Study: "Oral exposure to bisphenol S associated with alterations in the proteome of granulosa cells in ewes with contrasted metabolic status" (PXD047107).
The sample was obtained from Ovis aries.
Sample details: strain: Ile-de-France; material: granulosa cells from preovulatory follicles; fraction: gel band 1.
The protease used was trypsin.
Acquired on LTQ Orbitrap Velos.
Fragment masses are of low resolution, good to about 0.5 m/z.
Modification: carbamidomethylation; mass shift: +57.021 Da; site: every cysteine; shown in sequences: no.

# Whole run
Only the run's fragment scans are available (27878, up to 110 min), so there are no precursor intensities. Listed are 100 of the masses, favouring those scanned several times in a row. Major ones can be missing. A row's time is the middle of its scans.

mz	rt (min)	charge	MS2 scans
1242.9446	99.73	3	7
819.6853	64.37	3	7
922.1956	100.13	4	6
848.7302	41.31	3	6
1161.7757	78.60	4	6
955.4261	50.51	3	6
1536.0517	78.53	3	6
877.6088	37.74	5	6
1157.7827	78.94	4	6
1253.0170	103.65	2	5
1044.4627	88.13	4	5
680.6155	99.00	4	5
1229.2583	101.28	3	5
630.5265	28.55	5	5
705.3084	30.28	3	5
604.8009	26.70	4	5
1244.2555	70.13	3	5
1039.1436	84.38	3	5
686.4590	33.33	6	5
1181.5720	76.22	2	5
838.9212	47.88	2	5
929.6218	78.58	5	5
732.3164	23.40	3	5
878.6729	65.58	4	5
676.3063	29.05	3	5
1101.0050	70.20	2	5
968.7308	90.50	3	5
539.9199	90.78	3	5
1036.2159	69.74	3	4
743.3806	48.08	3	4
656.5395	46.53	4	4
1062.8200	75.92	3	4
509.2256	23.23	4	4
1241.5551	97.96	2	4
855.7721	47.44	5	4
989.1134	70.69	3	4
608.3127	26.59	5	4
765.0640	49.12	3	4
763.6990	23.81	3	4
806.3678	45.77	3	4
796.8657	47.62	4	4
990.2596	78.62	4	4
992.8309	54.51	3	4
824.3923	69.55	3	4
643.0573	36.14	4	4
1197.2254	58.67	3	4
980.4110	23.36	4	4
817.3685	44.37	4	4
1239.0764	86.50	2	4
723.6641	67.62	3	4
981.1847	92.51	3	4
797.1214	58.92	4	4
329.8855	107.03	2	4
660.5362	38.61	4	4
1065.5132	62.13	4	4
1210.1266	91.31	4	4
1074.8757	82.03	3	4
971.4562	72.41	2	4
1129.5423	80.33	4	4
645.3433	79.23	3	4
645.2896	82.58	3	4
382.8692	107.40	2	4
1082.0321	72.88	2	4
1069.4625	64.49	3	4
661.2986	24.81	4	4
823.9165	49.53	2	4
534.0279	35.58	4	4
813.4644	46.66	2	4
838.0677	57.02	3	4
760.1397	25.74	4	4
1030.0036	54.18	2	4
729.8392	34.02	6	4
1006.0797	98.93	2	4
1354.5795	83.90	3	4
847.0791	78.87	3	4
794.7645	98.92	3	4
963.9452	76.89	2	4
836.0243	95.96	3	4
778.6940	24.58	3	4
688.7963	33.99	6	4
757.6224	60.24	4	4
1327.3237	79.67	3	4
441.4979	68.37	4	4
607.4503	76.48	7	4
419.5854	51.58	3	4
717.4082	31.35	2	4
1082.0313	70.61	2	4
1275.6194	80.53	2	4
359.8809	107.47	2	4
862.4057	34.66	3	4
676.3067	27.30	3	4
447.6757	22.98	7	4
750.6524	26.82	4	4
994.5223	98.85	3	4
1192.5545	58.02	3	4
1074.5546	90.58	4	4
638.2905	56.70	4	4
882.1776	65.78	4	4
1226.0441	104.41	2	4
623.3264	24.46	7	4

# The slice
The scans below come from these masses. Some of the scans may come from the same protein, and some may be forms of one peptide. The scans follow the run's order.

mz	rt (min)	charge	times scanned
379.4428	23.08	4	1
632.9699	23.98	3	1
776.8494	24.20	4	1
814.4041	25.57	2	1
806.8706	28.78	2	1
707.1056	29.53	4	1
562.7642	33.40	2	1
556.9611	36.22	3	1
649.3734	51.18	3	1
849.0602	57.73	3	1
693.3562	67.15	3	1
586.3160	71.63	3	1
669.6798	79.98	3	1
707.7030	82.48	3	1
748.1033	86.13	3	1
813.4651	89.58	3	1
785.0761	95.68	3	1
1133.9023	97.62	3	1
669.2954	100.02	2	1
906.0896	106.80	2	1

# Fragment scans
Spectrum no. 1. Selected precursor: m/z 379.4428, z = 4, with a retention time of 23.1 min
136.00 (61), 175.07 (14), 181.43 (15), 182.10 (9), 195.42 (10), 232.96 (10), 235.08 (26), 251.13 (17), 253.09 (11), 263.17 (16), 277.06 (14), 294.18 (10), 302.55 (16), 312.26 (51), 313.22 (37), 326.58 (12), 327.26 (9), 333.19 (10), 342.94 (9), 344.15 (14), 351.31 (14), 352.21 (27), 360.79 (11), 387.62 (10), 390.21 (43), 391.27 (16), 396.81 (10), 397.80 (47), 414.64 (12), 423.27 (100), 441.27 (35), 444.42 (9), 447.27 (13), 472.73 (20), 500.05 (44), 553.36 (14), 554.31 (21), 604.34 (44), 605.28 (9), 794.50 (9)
Rank 1: QAAHYVAAVYEHR, confident, 99%
Fragment matches: [(423.27, "y7²⁺"), (136.00, "imm Y"), (312.26, "y2"), (397.80, "b8-H2O²⁺"), (604.34, "y4"), (390.21, "b4-H2O"), (441.27, "y3"), (352.21, "y5²⁺"), (554.31, "y9²⁺ or b5-NH3"), (472.73, "y8²⁺"), (175.07, "y1"), (553.36, "b5-H2O"), (253.09, "b3-H2O or y6-H2O³⁺"), (387.62, "y6²⁺"), (294.18, "y2-H2O"), (182.10, "b2-H2O"), (605.28, "y4 13C")]

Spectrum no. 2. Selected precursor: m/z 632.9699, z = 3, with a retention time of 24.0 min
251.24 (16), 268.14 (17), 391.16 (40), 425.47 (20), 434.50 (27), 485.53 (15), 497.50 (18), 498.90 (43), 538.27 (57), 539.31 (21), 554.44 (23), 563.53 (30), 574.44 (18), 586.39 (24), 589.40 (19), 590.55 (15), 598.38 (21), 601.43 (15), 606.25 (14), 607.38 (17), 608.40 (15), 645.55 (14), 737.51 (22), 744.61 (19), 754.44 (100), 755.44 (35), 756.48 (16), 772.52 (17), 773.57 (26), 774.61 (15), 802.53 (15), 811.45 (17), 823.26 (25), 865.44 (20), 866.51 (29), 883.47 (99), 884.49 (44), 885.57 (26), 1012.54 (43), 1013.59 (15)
Rank 1: QRKTEELEEESFSER, confident, 99%
Fragment matches: [(754.44, "y6"), (883.47, "y7"), (538.27, "y4"), (884.49, "y7 13C"), (1012.54, "y8"), (498.90, "b8-H2O²⁺"), (391.16, "y3"), (755.44, "y6 13C"), (563.53, "y9²⁺"), (434.50, "b7-H2O²⁺"), (554.44, "y9-H2O²⁺"), (539.31, "y4 13C"), (865.44, "y7-H2O"), (268.14, "b2-NH3"), (607.38, "y5-H2O"), (772.52, "b6"), (1013.59, "y8 13C")]

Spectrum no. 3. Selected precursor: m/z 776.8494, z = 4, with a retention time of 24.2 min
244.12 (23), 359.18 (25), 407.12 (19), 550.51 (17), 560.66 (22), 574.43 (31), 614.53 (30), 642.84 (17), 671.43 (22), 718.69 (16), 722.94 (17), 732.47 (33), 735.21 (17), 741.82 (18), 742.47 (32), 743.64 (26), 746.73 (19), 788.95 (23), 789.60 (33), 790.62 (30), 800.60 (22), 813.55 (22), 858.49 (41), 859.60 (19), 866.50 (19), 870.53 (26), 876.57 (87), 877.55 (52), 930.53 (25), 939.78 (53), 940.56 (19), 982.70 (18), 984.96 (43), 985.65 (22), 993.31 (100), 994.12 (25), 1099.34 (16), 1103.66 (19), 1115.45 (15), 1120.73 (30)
Rank 1: DSRPSQAAGDNQGDEAKEQPFSGGTSQDPK, confident, 99%
Fragment matches: [(993.31, "b19²⁺"), (876.57, "y9"), (939.78, "y18²⁺"), (877.55, "y9 13C"), (789.60, "y8"), (732.47, "y7"), (742.47, "b7"), (574.43, "y5"), (614.53, "b12²⁺"), (1120.73, "y11"), (870.53, "b9"), (359.18, "b3 or y3"), (930.53, "y18-H2O²⁺"), (244.12, "y2 or y4²⁺"), (788.95, "y15²⁺"), (800.60, "b16²⁺"), (985.65, "b10"), (671.43, "b6"), (813.55, "b8"), (1103.66, "y11-NH3"), (550.51, "b11²⁺"), (642.84, "b13²⁺"), (1115.45, "b21²⁺")]

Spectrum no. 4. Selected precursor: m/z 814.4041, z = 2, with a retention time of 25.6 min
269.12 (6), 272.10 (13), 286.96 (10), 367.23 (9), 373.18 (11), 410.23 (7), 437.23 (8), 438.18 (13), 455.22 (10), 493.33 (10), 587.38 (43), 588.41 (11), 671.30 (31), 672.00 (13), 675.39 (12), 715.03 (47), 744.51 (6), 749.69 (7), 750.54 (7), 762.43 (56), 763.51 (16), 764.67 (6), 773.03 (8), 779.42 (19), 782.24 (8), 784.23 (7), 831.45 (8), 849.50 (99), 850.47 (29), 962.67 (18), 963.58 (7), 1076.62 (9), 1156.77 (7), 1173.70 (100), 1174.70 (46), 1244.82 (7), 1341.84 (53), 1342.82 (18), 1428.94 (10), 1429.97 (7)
Rank 1: QASPAPNISSSSQTPR, confident, 99%
Fragment matches: [(1173.70, "y11"), (849.50, "y8"), (762.43, "y7"), (1341.84, "y13"), (715.03, "y14²⁺"), (1174.70, "y11 13C"), (587.38, "y11²⁺"), (671.30, "y13²⁺"), (850.47, "y8 13C"), (779.42, "b8"), (1342.82, "y13 13C"), (962.67, "y9"), (763.51, "y7 13C"), (272.10, "y2"), (438.18, "b5-NH3"), (675.39, "y6"), (373.18, "y3"), (455.22, "b5"), (1428.94, "y14"), (286.96, "b3"), (1076.62, "y10"), (367.23, "b4-NH3"), (437.23, "b5-H2O"), (831.45, "y8-H2O"), (750.54, "y15²⁺"), (1429.97, "y14 13C"), (1156.77, "y11-NH3"), (963.58, "y9 13C"), (1244.82, "y12"), (744.51, "y7-H2O"), (269.12, "b3-H2O")]

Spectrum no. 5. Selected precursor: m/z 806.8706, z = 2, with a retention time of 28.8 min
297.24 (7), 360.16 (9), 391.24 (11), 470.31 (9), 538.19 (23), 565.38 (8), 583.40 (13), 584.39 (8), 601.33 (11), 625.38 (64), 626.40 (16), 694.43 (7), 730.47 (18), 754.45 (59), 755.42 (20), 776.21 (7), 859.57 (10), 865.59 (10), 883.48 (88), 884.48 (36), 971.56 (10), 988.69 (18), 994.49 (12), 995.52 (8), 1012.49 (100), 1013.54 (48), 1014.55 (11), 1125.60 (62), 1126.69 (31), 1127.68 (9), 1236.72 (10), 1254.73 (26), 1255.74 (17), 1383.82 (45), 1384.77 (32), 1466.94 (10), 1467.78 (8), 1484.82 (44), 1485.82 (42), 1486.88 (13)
Against scan 2, this peptide measures about 284.16 Da lighter. Recurring here: scan 2's y3, y6, y7 and y8.
Rank 1: KTEELEEESFSER, confident, 99%
Fragment matches: [(1012.49, "y8"), (883.48, "y7"), (625.38, "y5"), (1125.60, "y9"), (754.45, "y6"), (1013.54, "y8 13C"), (1383.82, "y11"), (1484.82, "y12"), (1485.82, "y12 13C"), (884.48, "y7 13C"), (1384.77, "y11 13C"), (1126.69, "y9 13C"), (1254.73, "y10"), (538.19, "y4 or b9²⁺"), (755.42, "y6 13C"), (730.47, "b6"), (988.69, "b8"), (1255.74, "y10 13C"), (626.40, "y5 13C"), (583.40, "b5-H2O"), (994.49, "y8-H2O"), (601.33, "b5"), (391.24, "y3"), (971.56, "b8-NH3"), (1236.72, "y10-H2O"), (859.57, "b7"), (470.31, "b4-H2O")]

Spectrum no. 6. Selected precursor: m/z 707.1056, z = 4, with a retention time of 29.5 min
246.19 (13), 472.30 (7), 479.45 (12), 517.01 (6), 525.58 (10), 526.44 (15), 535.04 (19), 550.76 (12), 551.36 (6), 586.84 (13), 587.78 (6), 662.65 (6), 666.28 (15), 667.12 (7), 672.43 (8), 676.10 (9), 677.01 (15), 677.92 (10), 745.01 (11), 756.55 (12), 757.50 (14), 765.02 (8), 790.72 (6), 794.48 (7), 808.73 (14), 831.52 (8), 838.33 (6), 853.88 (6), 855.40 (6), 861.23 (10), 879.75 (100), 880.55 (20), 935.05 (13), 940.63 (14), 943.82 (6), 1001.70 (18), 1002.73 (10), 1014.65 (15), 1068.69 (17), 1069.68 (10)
Rank 1: KGKPNTGQEQPGDSATEVPFREPEVK, confident, 99%
Fragment matches: [(879.75, "y16²⁺"), (535.04, "b10²⁺"), (1001.70, "y8"), (1068.69, "b10"), (666.28, "y11²⁺"), (940.63, "b9"), (757.50, "y6"), (246.19, "y2"), (586.84, "y16³⁺"), (745.01, "y13²⁺"), (525.58, "b5"), (1069.68, "b10 13C"), (1002.73, "y8 13C"), (861.23, "b24³⁺"), (672.43, "y18³⁺"), (472.30, "y4"), (838.33, "y23³⁺"), (943.82, "y17²⁺")]

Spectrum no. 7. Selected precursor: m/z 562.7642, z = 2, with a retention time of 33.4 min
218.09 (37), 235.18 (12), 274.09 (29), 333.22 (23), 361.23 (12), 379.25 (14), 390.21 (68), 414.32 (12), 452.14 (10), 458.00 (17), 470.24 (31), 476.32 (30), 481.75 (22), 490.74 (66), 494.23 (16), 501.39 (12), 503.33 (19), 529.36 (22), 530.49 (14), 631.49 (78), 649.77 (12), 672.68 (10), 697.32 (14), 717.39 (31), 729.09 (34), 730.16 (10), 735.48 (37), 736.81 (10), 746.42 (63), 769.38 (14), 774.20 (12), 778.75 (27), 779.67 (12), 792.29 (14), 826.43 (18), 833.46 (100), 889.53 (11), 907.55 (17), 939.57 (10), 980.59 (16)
Rank 1: GSFSDAGLGDAK, confident, 99%
Fragment matches: [(833.46, "y9"), (631.49, "y7"), (390.21, "y4"), (490.74, "y10²⁺"), (746.42, "y8"), (218.09, "y2"), (735.48, "b8"), (717.39, "b8-H2O"), (476.32, "b5-H2O"), (274.09, "b3-H2O"), (333.22, "y3"), (503.33, "y5"), (907.55, "b10"), (494.23, "b5"), (980.59, "y10"), (792.29, "b9"), (379.25, "b4"), (361.23, "b4-H2O")]

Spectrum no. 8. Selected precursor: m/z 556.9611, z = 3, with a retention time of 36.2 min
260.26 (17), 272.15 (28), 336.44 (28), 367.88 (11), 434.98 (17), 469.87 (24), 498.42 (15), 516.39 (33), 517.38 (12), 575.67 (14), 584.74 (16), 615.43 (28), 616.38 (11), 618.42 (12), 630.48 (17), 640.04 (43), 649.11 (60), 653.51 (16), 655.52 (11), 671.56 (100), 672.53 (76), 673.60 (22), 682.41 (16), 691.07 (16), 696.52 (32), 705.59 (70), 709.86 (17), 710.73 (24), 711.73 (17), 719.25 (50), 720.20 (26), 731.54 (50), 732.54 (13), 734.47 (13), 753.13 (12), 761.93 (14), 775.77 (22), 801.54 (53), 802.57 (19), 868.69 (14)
Rank 1: RDPFVGEHTEQILK, confident, 99%
Fragment matches: [(705.59, "b12²⁺"), (649.11, "b11²⁺"), (801.54, "b7"), (731.54, "y6"), (640.04, "b11-H2O²⁺"), (516.39, "b4"), (696.52, "b12-H2O²⁺"), (272.15, "b2"), (615.43, "b5"), (469.87, "b8²⁺"), (802.57, "b7 13C"), (260.26, "y2"), (434.98, "y7²⁺"), (630.48, "y5"), (584.74, "b10²⁺"), (868.69, "y7"), (761.93, "b13²⁺"), (732.54, "y6 13C"), (517.38, "b4 13C"), (753.13, "b13-H2O²⁺"), (616.38, "b5 13C")]

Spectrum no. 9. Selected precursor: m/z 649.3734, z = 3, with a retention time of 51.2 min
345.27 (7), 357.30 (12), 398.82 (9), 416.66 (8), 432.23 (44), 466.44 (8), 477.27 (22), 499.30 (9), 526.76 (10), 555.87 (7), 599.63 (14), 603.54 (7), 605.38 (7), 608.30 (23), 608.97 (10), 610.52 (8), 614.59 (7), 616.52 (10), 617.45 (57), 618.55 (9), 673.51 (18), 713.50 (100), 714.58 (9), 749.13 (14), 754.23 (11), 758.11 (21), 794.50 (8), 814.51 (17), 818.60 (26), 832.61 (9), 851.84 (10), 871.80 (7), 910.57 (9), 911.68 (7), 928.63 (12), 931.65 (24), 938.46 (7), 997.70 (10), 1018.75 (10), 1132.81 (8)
Rank 1: VSPRPAPLLSNTPALPSTK, confident, 99%
Fragment matches: [(713.50, "y7"), (617.45, "b12²⁺"), (432.23, "y4"), (818.60, "b8"), (931.65, "b9"), (608.30, "b6 or b12-H2O²⁺"), (758.11, "b15²⁺"), (814.51, "y8"), (749.13, "b15-H2O²⁺"), (357.30, "y7²⁺"), (928.63, "y9"), (754.23, "y15²⁺"), (616.52, "y6"), (1018.75, "b10"), (499.30, "y10-H2O²⁺"), (910.57, "y9-H2O"), (714.58, "y7 13C"), (1132.81, "b11"), (466.44, "b9²⁺"), (555.87, "y11-H2O²⁺"), (871.80, "y17-H2O²⁺")]

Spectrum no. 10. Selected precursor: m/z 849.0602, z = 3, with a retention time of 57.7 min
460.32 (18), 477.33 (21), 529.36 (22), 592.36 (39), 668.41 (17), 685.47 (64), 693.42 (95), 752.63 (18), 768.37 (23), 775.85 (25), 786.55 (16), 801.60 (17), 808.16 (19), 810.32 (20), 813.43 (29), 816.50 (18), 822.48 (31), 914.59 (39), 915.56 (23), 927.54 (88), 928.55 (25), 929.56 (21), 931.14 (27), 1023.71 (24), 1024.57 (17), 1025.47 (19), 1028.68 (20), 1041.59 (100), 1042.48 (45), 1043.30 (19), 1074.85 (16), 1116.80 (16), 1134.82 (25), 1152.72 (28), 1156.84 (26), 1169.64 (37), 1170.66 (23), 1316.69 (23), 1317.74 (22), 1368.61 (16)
Rank 1: WKVDGVTQNSNFQNSFTDQDSK, confident, 99%
Fragment matches: [(1041.59, "y9"), (693.42, "y6"), (927.54, "y8"), (685.47, "b6"), (1042.48, "y9 13C"), (914.59, "b8"), (592.36, "y5"), (1169.64, "y10"), (822.48, "y7-H2O"), (931.14, "y16²⁺"), (1156.84, "b20²⁺"), (928.55, "y8 13C"), (1316.69, "y11"), (1170.66, "y10 13C"), (915.56, "b8 13C"), (1317.74, "y11 13C"), (529.36, "b4"), (477.33, "y4"), (1028.68, "b9"), (810.32, "b14²⁺"), (816.50, "y14²⁺"), (460.32, "y4-NH3"), (668.41, "b6-NH3"), (786.55, "b7")]

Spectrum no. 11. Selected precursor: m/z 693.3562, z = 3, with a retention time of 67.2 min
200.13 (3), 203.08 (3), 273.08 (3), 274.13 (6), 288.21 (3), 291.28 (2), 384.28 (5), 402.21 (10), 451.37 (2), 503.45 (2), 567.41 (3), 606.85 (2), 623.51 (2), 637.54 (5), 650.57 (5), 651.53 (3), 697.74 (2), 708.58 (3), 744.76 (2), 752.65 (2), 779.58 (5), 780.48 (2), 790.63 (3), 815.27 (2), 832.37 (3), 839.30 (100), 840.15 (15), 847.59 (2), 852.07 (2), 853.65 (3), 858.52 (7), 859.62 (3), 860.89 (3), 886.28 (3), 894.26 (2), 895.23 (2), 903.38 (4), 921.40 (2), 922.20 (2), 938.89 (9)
Rank 1: SDAQPSVFLFKPSEEQLR, confident, 99%
Fragment matches: [(839.30, "y14²⁺"), (402.21, "b4"), (938.89, "y16²⁺"), (858.52, "y7"), (274.13, "b3"), (288.21, "y2"), (832.37, "b8"), (859.62, "y7 13C"), (790.63, "y13²⁺"), (567.41, "y9²⁺"), (203.08, "b2")]

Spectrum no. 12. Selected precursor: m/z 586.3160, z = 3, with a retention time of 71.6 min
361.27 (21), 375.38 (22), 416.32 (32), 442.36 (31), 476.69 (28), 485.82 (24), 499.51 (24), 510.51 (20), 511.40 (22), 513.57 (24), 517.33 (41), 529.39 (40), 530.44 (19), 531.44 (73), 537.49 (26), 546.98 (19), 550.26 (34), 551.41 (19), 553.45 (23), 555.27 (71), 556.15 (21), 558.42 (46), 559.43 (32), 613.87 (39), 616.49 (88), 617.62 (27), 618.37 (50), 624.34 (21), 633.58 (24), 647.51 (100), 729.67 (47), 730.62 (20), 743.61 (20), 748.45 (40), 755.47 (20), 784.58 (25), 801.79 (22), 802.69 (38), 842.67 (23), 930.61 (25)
Rank 1: AAGHDINYLALSGVLSR, fairly confident, 90%
Fragment matches: [(531.44, "y5"), (618.37, "y6"), (748.45, "b15²⁺"), (613.87, "b12²⁺"), (802.69, "y8"), (633.58, "b13-H2O²⁺"), (375.38, "y3")]

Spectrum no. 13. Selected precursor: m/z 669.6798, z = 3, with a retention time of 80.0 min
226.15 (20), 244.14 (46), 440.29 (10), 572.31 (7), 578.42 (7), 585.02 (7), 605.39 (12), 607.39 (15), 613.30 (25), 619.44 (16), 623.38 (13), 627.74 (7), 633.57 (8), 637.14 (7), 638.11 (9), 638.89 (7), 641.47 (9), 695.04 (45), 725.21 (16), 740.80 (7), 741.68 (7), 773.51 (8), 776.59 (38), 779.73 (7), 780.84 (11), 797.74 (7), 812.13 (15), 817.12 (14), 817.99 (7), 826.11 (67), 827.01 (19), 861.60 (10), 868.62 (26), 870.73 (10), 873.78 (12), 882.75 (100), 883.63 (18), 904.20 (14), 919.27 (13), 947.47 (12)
Rank 1: IGPYQPNVPVGIDYVIPK + a calcium ion in place of two protons (+37.947 Da) (site open), tentative, 40%
Fragment matches: [(882.75, "b16²⁺"), (826.11, "b15²⁺"), (244.14, "y2"), (695.04, "b13²⁺"), (776.59, "b14²⁺"), (226.15, "y2-H2O"), (619.44, "y5 or y11²⁺"), (725.21, "y13²⁺"), (817.12, "b15-H2O²⁺"), (919.27, "y16²⁺"), (947.47, "y17²⁺"), (861.60, "y15-H2O²⁺"), (870.73, "y15²⁺")]

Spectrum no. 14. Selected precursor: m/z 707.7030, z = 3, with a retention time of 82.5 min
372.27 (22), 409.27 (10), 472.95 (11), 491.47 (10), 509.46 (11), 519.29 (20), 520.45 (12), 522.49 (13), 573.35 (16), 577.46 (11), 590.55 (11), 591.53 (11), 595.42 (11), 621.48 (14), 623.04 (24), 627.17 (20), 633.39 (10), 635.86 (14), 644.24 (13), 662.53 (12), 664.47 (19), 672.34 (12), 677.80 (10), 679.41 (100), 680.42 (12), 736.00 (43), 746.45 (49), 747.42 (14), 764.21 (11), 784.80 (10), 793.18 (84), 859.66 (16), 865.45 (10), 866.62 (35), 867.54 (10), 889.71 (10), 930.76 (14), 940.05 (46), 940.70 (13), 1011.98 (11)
Rank 1: EIFFNILVQGAEEAQKER, confident, 99%
Fragment matches: [(679.41, "y12²⁺"), (793.18, "y14²⁺"), (940.05, "y16²⁺"), (736.00, "y13²⁺"), (866.62, "y15²⁺"), (623.04, "y11²⁺"), (372.27, "b3-H2O"), (519.29, "b4-H2O"), (627.17, "y16³⁺"), (573.35, "y10²⁺"), (509.46, "y9²⁺"), (764.21, "b6"), (633.39, "b5-H2O")]

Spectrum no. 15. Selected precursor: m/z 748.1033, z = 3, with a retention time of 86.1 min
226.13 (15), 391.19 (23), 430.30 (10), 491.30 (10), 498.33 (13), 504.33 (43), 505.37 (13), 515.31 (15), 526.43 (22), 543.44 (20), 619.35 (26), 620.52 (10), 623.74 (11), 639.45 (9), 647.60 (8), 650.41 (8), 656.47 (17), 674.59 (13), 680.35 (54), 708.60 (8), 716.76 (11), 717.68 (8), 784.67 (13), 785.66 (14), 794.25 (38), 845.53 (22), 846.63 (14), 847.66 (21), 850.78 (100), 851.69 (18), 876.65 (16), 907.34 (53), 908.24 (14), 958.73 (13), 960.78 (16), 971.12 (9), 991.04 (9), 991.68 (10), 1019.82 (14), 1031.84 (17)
Rank 1: FGPQILQSINIAILSQKFPK, confident, 99%
Fragment matches: [(850.78, "y15²⁺"), (680.35, "y18³⁺"), (907.34, "y16²⁺"), (794.25, "y14²⁺"), (391.19, "y3"), (526.43, "b5-NH3"), (847.66, "y7"), (543.44, "b5"), (656.47, "b6"), (1031.84, "y9"), (960.78, "y8"), (1019.82, "y18²⁺"), (784.67, "b7"), (430.30, "b4"), (971.12, "y17²⁺"), (639.45, "b6-NH3"), (647.60, "y5")]

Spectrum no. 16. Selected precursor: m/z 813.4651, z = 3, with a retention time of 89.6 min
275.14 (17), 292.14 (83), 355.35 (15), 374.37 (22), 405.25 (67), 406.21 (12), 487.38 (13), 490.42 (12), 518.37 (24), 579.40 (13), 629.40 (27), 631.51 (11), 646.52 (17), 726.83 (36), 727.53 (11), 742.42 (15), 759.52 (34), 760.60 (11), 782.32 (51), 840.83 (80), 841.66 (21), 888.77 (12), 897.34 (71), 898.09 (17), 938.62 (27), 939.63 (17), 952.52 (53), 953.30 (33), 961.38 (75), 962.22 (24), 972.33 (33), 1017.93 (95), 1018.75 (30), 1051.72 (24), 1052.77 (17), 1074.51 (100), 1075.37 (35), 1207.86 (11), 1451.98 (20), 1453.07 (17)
Rank 1: YQLLQLVEPFGVISNHLILNK, confident, 99%
Fragment matches: [(1074.51, "y19²⁺"), (1017.93, "y18²⁺"), (292.14, "b2"), (840.83, "y15²⁺"), (961.38, "y17²⁺"), (897.34, "y16²⁺"), (405.25, "b3"), (726.83, "y13²⁺"), (759.52, "b6"), (938.62, "y8"), (629.40, "b5-NH3"), (1051.72, "y9"), (518.37, "b4"), (374.37, "y3"), (1451.98, "y13"), (1453.07, "y13 13C"), (1052.77, "y9 13C"), (939.63, "y8 13C"), (646.52, "b5"), (275.14, "b2-NH3"), (487.38, "y4"), (406.21, "b3 13C"), (490.42, "a4"), (1207.86, "y11"), (760.60, "b6 13C")]

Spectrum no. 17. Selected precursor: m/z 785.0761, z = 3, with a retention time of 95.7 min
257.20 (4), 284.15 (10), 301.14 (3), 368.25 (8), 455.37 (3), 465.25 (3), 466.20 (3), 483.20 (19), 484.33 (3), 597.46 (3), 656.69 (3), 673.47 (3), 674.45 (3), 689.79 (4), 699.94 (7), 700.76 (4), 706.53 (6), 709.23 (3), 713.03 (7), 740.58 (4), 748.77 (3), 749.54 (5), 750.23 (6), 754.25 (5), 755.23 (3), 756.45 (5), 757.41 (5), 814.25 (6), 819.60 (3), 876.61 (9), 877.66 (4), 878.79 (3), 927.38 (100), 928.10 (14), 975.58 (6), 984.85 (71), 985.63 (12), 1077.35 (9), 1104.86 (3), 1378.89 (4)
Rank 1: no reliable match

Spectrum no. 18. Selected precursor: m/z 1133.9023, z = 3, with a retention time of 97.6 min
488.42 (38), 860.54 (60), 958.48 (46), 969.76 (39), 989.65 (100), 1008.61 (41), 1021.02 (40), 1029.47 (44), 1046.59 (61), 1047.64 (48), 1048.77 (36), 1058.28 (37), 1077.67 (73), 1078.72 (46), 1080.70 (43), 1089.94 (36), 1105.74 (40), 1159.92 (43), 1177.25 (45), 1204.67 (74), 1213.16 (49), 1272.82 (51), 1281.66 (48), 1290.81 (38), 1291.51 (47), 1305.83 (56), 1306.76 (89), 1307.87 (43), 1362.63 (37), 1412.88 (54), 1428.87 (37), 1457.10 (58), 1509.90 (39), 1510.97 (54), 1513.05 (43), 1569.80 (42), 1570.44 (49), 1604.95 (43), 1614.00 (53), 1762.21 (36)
Rank 1: LFQVSTLDAALSGTLSGVEGFTSQEDQELLSR at M+1, leaning, 75%; or LFQVSTLDAALSGTLSGVEGFTSQ(+0.98)EDQELLSR, doubtful, 5%
Fragment matches for the first candidate: [(989.65, "y8"), (1204.67, "y10"), (1046.59, "b10"), (860.54, "y7"), (1305.83, "y25²⁺ or y11"), (1412.88, "y27²⁺"), (1177.25, "y22²⁺"), (1604.95, "b16"), (1513.05, "b29²⁺"), (1509.90, "y13"), (488.42, "y4"), (1362.63, "y26²⁺")]

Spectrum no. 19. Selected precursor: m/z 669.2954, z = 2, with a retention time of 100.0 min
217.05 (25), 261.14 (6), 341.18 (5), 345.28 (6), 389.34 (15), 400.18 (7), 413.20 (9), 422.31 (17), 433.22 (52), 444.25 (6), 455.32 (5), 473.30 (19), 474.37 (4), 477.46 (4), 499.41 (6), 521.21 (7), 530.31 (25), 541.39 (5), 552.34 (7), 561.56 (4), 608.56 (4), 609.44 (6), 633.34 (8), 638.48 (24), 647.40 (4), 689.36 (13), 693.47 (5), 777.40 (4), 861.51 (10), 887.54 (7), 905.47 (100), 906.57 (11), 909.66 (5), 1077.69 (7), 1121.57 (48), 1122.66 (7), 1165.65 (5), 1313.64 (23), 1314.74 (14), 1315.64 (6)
Rank 1: unassigned

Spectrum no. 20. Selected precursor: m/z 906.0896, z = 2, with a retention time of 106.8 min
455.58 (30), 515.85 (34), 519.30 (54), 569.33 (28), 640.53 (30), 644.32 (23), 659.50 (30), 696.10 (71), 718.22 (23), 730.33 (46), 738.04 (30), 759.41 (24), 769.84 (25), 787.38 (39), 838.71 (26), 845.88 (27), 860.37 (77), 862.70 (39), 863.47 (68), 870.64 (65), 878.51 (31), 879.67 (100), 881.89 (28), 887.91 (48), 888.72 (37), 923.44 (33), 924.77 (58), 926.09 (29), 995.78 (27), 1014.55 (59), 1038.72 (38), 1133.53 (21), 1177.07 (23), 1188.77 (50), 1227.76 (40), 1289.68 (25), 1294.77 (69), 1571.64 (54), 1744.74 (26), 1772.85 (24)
Rank 1: no confident match

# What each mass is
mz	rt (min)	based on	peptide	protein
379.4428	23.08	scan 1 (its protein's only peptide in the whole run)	QAAHYVAAVYEHR	BTD (rests on one peptide)
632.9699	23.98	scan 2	QRKTEELEEESFSER	THRAP3
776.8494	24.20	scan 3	DSRPSQAAGDNQGDEAKEQPFSGGTSQDPK	THRAP3
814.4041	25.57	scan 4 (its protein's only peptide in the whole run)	QASPAPNISSSSQTPR	LMF2 (rests on one peptide)
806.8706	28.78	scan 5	KTEELEEESFSER	THRAP3
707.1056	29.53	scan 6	KGKPNTGQEQPGDSATEVPFREPEVK	OS9
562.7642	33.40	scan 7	GSFSDAGLGDAK	THRAP3
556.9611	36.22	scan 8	RDPFVGEHTEQILK	Alpha-methylacyl-CoA racemase (A0A835ZT89)
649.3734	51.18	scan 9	VSPRPAPLLSNTPALPSTK	Alpha-methylacyl-CoA racemase (A0A835ZT89)
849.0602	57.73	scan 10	WKVDGVTQNSNFQNSFTDQDSK	Ig-like domain-containing protein (A0A836A6X3)
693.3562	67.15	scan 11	SDAQPSVFLFKPSEEQLR	Ig-like domain-containing protein (A0A836A6X3)
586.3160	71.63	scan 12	AAGHDINYLALSGVLSR	Alpha-methylacyl-CoA racemase (A0A835ZT89)
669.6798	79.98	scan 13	IGPYQPNVPVGIDYVIPK + a calcium ion in place of two protons (+37.947 Da) (site open) (only a guess)	Matrin-3 (A0A6P3TSH3), if the peptide is right
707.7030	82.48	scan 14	EIFFNILVQGAEEAQKER	OS9
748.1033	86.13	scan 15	FGPQILQSINIAILSQKFPK	Albumin domain-containing protein (A0A836D2B5)
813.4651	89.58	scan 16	YQLLQLVEPFGVISNHLILNK	Matrin-3 (A0A6P3TSH3)
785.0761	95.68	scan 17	unassigned	-
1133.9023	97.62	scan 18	LFQVSTLDAALSGTLSGVEGFTSQEDQELLSR at M+1 (uncertain)	DNA replication licensing factor MCM5 (A0A836AK01), if the peptide is right
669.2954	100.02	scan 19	unassigned	-
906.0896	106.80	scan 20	unassigned	-

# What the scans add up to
- Scans 2, 3, 5 and 7: 4 peptides of Thyroid hormone receptor associated protein 3 (THRAP3, A0AC11BPG2). These scans cover residues 186-215, 377-388 and 486-500 of its 958 residues.
- Scans 6 and 14: 2 peptides of OS9 endoplasmic reticulum lectin (OS9, A0AC11AS86). These scans cover residues 382-407 and 624-641 of its 671 residues.
- Scans 8, 9 and 12: 3 peptides of Alpha-methylacyl-CoA racemase (JEQ12_006929, A0A835ZT89). These scans cover residues 119-135 and 323-355 of its 382 residues.
- Scans 10 and 11: 2 peptides of Ig-like domain-containing protein (JEQ12_013893, A0A836A6X3). These scans cover residues 8-25 and 47-68 of its 113 residues.